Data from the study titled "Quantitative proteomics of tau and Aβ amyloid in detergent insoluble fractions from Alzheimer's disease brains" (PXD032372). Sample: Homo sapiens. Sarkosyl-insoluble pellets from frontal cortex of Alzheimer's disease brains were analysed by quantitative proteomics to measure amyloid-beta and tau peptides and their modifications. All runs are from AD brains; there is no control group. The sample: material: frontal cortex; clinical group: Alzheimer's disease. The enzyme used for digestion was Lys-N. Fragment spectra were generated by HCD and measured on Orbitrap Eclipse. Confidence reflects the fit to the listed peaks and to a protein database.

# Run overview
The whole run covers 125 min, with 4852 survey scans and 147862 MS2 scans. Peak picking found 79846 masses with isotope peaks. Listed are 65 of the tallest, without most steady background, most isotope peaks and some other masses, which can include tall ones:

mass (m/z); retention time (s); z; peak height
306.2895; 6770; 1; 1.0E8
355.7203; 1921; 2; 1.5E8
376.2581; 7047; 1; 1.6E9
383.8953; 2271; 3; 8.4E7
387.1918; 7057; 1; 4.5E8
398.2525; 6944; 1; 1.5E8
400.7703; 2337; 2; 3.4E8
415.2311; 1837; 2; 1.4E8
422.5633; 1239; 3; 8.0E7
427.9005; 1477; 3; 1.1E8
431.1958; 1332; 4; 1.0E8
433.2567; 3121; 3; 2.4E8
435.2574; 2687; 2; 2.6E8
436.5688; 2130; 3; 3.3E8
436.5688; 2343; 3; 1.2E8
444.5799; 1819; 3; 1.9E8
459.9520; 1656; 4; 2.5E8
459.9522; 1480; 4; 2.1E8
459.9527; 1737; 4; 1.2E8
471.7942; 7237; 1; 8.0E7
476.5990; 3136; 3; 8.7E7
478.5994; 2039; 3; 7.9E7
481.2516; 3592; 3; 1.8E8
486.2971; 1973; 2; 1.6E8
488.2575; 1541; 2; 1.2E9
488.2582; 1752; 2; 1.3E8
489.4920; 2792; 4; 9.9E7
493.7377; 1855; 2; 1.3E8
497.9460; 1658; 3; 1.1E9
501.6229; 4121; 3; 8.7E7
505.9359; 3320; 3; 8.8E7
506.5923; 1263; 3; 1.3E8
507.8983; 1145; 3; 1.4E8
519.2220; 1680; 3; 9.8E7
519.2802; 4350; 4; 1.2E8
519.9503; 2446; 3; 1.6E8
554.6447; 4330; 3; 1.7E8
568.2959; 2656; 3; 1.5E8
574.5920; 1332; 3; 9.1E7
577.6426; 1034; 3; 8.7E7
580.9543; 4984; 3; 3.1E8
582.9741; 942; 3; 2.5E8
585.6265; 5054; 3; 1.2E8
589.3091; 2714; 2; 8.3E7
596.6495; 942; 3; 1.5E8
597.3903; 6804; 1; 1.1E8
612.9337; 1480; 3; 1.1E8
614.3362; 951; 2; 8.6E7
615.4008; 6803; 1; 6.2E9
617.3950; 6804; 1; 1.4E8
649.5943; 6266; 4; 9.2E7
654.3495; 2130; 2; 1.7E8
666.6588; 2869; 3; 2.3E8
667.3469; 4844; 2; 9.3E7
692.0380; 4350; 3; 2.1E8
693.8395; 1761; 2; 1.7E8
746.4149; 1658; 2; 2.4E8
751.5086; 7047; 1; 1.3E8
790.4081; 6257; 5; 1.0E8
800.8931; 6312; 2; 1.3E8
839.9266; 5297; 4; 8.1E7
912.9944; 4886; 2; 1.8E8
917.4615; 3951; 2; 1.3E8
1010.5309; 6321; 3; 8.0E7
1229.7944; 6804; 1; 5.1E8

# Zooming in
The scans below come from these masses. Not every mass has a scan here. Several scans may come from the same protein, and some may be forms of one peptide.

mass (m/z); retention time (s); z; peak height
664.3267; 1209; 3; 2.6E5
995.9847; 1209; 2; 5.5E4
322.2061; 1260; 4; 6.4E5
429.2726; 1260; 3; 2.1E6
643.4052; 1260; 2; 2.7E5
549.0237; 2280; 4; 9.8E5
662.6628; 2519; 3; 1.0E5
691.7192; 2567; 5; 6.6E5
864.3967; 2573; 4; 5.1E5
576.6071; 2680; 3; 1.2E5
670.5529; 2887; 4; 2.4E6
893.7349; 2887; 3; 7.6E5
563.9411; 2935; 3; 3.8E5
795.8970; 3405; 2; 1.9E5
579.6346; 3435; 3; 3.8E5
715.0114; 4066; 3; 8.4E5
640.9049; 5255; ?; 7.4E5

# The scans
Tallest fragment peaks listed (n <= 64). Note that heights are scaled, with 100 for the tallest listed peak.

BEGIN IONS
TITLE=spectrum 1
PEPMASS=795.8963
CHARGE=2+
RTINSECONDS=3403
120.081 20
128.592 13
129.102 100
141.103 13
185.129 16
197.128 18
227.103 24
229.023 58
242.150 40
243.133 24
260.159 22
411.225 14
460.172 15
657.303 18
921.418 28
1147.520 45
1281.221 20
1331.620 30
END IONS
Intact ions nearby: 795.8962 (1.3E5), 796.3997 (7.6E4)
ID: KVSSSSESEPELAQL
How sure: low
Matched peaks: 242.150 y_2-H2O | 243.133 y_2-NH3 | 260.159 y_2 | 411.225 int PELA | 657.303 b_13-H2O^2 | 921.418 b_9 | 1147.520 b_11 | 1331.620 b_13

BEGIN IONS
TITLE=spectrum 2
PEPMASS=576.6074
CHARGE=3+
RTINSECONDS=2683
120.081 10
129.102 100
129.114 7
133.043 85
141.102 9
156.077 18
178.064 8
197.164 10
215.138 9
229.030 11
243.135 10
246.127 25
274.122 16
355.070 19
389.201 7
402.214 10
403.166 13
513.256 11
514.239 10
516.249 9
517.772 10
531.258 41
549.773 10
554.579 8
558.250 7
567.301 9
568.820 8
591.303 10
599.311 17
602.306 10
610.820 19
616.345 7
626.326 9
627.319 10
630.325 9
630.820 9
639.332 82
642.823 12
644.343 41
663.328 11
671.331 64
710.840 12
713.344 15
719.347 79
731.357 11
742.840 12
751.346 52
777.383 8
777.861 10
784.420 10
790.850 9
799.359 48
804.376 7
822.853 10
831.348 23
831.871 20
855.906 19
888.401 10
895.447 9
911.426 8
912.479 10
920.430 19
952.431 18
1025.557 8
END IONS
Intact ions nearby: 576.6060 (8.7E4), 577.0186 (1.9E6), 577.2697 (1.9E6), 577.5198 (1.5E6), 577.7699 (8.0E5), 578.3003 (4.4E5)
ID: KDSLEASPVLEDNSSH
How sure: fairly high
Matched peaks: 156.077 y_1 | 626.326 b_6-H2O | 642.823 b_12^2 | 713.344 b_7-H2O | 731.357 b_7 | 742.840 y_14^2 | 777.861 b_15-H2O^2
Likely interfering peptide: KC[+57.0215]IELC[+57.0215]C[+57.0215]GSVKEM[+15.9949]RERYA (4+, m/z 577.02): 402.214 b_3 | 531.258 b_4 | 644.343 b_5 | 804.376 b_6

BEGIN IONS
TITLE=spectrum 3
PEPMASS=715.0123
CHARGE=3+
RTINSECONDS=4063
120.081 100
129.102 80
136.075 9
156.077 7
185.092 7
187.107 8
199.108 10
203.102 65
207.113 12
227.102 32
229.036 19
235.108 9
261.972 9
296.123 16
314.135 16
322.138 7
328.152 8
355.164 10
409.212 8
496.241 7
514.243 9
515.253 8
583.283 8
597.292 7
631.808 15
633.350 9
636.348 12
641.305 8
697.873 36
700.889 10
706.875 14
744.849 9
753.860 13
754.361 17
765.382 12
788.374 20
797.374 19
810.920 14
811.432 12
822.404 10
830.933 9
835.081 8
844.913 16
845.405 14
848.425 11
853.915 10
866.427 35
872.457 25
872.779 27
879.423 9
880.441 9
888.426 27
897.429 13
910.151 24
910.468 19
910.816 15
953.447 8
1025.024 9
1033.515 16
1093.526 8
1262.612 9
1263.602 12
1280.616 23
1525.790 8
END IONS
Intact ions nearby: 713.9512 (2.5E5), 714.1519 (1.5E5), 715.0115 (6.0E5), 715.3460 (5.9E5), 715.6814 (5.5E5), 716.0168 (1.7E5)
ID: KHEGLAETPETSPESLSFSP
How sure: high
Matched peaks: 120.081 imm F | 185.092 y_2-H2O | 199.108 int TP | 203.102 y_2 | 207.113 int SF-CO | 227.102 int PE | 235.108 int SF | 296.123 int SPE-H2O | 314.135 int SPE | 322.138 int SFS | 328.152 int ETP | 597.292 b_11^2 | 631.808 b_12-H2O^2 | 636.348 b_6 | 744.849 b_14-H2O^2 | 753.860 b_14^2 | 754.361 b_14^2 iso1 | 765.382 b_7 | 788.374 b_15-H2O^2 | 797.374 b_15^2 | 844.913 b_16-H2O^2 | 845.405 y_8-H2O | 848.425 b_8-H2O | 853.915 b_16^2 | 866.427 b_8 | 888.426 b_17-H2O^2 | 897.429 b_17^2 | 1262.612 b_12-H2O | 1263.602 b_12-NH3 | 1280.616 b_12

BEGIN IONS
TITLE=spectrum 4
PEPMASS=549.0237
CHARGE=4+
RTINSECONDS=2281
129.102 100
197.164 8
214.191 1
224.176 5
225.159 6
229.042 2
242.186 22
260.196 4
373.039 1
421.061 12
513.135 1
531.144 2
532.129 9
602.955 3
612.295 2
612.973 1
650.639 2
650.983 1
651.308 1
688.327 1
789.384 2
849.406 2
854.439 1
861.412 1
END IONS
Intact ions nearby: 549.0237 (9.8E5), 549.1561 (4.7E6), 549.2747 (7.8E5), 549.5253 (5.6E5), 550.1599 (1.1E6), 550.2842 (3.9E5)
ID: no peptide assigned

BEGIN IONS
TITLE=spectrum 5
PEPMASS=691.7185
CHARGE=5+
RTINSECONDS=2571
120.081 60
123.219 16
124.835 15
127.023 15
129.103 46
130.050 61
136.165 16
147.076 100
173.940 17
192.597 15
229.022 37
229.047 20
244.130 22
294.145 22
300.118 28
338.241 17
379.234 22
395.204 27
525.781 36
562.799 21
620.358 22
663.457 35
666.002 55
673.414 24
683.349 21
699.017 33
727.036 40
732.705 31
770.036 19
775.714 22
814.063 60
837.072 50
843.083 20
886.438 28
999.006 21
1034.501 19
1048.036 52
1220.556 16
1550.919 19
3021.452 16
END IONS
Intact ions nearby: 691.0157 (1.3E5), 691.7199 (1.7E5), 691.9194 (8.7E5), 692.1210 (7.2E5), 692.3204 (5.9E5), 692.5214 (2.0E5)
ID: KEHPTTKDITGGSEERGATVTEDSETSTESFQ
How sure: fairly high
Matched peaks: 120.081 imm F | 130.050 y_1-NH3 | 147.076 y_1 | 244.130 int KD | 294.145 y_2 | 395.204 b_3 | 525.781 b_9^2 | 666.002 b_19^3 | 699.017 b_20^3 | 732.705 b_21^3 | 775.714 b_22^3 | 814.063 b_23^3 | 843.083 b_24^3 | 1048.036 b_20^2

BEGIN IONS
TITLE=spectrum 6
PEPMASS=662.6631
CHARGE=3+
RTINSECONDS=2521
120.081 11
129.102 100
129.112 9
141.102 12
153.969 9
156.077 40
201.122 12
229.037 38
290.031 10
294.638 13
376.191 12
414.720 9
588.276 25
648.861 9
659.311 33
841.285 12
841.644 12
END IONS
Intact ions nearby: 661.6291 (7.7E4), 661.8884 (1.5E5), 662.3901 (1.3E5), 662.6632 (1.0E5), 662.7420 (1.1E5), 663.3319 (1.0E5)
ID: KTVAPQGQDMASIAPDNRS
How sure: low
Matched peaks: 294.638 y_5^2 | 376.191 y_3 | 588.276 y_5 | 659.311 y_6

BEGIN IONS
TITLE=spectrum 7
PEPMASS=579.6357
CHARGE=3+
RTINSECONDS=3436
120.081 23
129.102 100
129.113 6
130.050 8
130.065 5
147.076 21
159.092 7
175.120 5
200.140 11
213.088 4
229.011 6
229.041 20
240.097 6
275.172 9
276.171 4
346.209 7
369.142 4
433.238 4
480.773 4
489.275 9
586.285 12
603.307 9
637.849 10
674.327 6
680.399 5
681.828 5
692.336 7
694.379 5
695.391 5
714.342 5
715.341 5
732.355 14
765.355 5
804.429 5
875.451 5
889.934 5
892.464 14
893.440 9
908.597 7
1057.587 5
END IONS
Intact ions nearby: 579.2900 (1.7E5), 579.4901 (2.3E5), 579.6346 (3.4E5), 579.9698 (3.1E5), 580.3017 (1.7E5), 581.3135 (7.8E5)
ID: KIKMFDELEQEAKQ
How sure: fairly high
Matched peaks: 120.081 imm F | 130.050 y_1-NH3 | 147.076 y_1 | 275.172 y_2 | 346.209 y_3 | 586.285 y_5-NH3 | 603.307 y_5 | 714.342 y_6-H2O | 732.355 y_6 | 892.464 b_7

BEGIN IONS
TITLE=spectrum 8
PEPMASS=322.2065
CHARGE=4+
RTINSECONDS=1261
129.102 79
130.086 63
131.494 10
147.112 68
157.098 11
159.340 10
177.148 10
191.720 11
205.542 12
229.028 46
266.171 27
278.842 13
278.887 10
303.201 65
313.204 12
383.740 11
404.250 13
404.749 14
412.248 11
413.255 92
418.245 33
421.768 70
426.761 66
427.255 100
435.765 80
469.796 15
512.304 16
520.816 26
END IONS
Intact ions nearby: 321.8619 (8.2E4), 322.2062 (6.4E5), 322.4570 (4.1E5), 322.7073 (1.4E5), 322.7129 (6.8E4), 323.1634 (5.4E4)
ID: KRGVRVSSIGVK
How sure: fairly high
Matched peaks: 129.102 y_1-H2O | 130.086 y_1-NH3 | 147.112 y_1 | 157.098 int GV | 303.201 y_3 | 383.740 b_7-NH3^2 | 426.761 b_8-H2O^2 | 427.255 b_8-NH3^2 | 435.765 b_8^2 | 512.304 b_10-NH3^2 | 520.816 b_10^2

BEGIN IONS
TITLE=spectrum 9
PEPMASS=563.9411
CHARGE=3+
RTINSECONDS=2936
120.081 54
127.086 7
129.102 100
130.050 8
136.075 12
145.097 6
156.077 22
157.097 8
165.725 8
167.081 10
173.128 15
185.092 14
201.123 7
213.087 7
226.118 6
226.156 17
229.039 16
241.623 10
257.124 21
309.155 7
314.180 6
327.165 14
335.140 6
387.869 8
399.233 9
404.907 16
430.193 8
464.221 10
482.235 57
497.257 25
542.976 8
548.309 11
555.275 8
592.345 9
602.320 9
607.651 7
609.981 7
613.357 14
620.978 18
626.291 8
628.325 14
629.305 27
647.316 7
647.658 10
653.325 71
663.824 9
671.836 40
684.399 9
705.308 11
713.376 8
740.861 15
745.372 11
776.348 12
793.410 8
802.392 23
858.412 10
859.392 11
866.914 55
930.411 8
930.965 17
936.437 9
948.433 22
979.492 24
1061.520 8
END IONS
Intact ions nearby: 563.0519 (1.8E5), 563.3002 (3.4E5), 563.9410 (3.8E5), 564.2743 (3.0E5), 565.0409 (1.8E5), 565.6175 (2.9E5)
ID: KTEGDSSATALFPQTH
How sure: high
Matched peaks: 120.081 imm F | 156.077 y_1 | 241.623 y_4^2 | 257.124 y_2 | 309.155 int PQT-H2O | 327.165 int PQT | 430.193 b_9-H2O^2 | 464.221 y_4-H2O | 482.235 y_4 | 629.305 y_5 | 653.325 b_13^2 | 705.308 b_7 | 776.348 b_8 | 859.392 b_9-H2O | 930.411 b_10-H2O | 948.433 b_10 | 1061.520 b_11

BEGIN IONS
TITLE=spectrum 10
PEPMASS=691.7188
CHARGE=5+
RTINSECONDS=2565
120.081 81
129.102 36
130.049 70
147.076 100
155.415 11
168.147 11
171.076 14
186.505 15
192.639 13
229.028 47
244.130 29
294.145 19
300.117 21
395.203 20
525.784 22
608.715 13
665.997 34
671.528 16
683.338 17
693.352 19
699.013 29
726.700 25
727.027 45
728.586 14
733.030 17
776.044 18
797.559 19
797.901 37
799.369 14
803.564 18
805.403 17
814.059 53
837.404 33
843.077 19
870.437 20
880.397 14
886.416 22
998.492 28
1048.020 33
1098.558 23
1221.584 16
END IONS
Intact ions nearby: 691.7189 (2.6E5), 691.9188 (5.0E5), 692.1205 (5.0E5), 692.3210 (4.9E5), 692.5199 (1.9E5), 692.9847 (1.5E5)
The same precursor as scan 5 and at about the same time. The peaks in common include scan 5's b_9^2, b_19^3, b_20^2, b_20^3, b_23^3, b_24^3, y_1 and y_2.
ID: KEHPTTKDITGGSEERGATVTEDSETSTESFQ
How sure: fairly high
Matched peaks: 120.081 imm F | 130.049 y_1-NH3 | 147.076 y_1 | 244.130 int KD | 294.145 y_2 | 395.203 b_3 | 525.784 b_9^2 | 665.997 b_19^3 | 699.013 b_20^3 | 814.059 b_23^3 | 843.077 b_24^3 | 998.492 b_19^2 | 1048.020 b_20^2 | 1098.558 b_21^2

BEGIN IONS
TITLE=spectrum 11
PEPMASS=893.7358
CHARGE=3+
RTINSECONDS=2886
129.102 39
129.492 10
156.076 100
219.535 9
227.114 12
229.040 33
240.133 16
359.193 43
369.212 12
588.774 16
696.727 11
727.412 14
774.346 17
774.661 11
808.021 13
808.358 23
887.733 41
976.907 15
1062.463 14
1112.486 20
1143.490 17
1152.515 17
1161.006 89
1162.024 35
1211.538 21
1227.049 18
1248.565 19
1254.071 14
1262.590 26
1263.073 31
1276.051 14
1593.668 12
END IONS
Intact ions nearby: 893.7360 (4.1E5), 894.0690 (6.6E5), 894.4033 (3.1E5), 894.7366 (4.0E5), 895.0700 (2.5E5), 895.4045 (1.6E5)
ID: KETPTGLTEEAAC[+57.0215]DEGQRTFGSSAH
How sure: fairly high
Matched peaks: 156.076 y_1 | 227.114 y_2 | 240.133 b_2-H2O | 359.193 b_3 | 369.212 int PTGL | 588.774 y_11^2 | 727.412 b_7 | 774.346 y_22^3 | 808.021 y_23^3 | 808.358 b_15-NH3^2 | 887.733 precursor-H2O^3 | 976.907 y_18^2 | 1112.486 y_21^2 | 1152.515 y_22-NH3^2 | 1161.006 y_22^2 | 1211.538 y_23^2 | 1227.049 b_23^2 | 1254.071 b_24-NH3^2 | 1262.590 b_24^2 | 1276.051 y_24^2 | 1593.668 y_15

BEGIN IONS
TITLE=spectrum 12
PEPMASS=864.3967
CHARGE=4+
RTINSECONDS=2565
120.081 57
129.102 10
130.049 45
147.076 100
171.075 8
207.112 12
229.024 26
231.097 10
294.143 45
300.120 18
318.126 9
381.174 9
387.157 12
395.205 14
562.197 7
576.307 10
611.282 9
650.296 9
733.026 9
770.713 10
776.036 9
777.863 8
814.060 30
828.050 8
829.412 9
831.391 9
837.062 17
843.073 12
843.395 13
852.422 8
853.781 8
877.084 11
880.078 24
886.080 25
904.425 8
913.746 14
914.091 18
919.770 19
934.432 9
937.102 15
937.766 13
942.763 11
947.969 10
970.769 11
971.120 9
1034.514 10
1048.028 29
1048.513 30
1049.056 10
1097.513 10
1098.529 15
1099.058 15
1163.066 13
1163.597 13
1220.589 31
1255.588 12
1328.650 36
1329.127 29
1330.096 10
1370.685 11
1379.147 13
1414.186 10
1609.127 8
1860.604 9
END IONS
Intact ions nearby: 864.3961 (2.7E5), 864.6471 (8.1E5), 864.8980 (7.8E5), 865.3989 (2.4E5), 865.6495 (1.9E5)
The same neutral mass as scan 10, at another charge and at about the same time. Recurring here: that scan's b_3, b_20^2, b_23^3, b_24^3, y_1 and y_2.
ID: KEHPTTKDITGGSEERGATVTEDSETSTESFQ
How sure: fairly high
Matched peaks: 120.081 imm F | 130.049 y_1-NH3 | 147.076 y_1 | 231.097 int TE | 294.143 y_2 | 381.174 y_3 | 395.205 b_3 | 576.307 b_10^2 | 814.060 b_23^3 | 843.073 b_24^3 | 886.080 b_25^3 | 919.770 b_26^3 | 947.969 b_18^2 | 1048.028 b_20^2 | 1098.529 b_21^2 | 1163.066 b_22^2 | 1220.589 b_23^2 | 1255.588 b_24-NH3^2 | 1379.147 b_26^2

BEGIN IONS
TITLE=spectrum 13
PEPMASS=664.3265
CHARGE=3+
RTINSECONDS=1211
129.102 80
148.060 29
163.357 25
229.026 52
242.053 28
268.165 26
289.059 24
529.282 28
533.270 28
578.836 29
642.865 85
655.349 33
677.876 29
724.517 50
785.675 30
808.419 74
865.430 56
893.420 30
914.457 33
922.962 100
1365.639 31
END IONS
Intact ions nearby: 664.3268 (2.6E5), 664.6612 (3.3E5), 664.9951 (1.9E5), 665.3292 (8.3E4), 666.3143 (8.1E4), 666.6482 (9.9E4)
ID: KRVVLKSDTEQSEDNNE
How sure: fairly high
Matched peaks: 148.060 y_1 | 578.836 b_10^2 | 642.865 b_11^2 | 724.517 b_6 | 808.419 b_14^2 | 865.430 b_15^2

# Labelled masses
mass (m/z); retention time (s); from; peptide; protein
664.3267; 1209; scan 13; KRVVLKSDTEQSEDNNE; ANK2
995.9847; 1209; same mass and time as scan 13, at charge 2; KRVVLKSDTEQSEDNNE; ANK2
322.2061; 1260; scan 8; KRGVRVSSIGVK; ANK2
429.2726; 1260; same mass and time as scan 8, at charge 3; KRGVRVSSIGVK; ANK2
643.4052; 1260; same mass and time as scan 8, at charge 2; KRGVRVSSIGVK; ANK2
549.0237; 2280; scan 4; unassigned; -
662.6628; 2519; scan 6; KTVAPQGQDMASIAPDNRS (uncertain); ANK2, if the peptide is right
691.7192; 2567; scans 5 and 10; KEHPTTKDITGGSEERGATVTEDSETSTESFQ; ANK2
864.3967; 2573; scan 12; KEHPTTKDITGGSEERGATVTEDSETSTESFQ; ANK2
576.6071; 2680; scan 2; KDSLEASPVLEDNSSH; ANK2
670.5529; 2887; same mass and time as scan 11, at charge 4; KETPTGLTEEAAC[+57.0215]DEGQRTFGSSAH; ANK2
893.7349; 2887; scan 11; KETPTGLTEEAAC[+57.0215]DEGQRTFGSSAH; ANK2
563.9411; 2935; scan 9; KTEGDSSATALFPQTH; ANK2
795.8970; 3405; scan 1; KVSSSSESEPELAQL (uncertain); ANK2, if the peptide is right
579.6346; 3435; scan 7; KIKMFDELEQEAKQ; ANK2
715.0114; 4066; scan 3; KHEGLAETPETSPESLSFSP; ANK2
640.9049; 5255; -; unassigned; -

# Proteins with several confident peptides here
- Scans 2, 3, 5, 7, 8, 9, 10, 11, 12 and 13: 8 peptides of Ankyrin-2 (ANK2, Q01484). These scans cover residues 2065-2076, 2232-2251, 2277-2308, 2337-2361, 2434-2449, 2594-2607, 3730-3745 and 3941-3957 of its 3957 residues. Scans 1 and 6 may belong here too.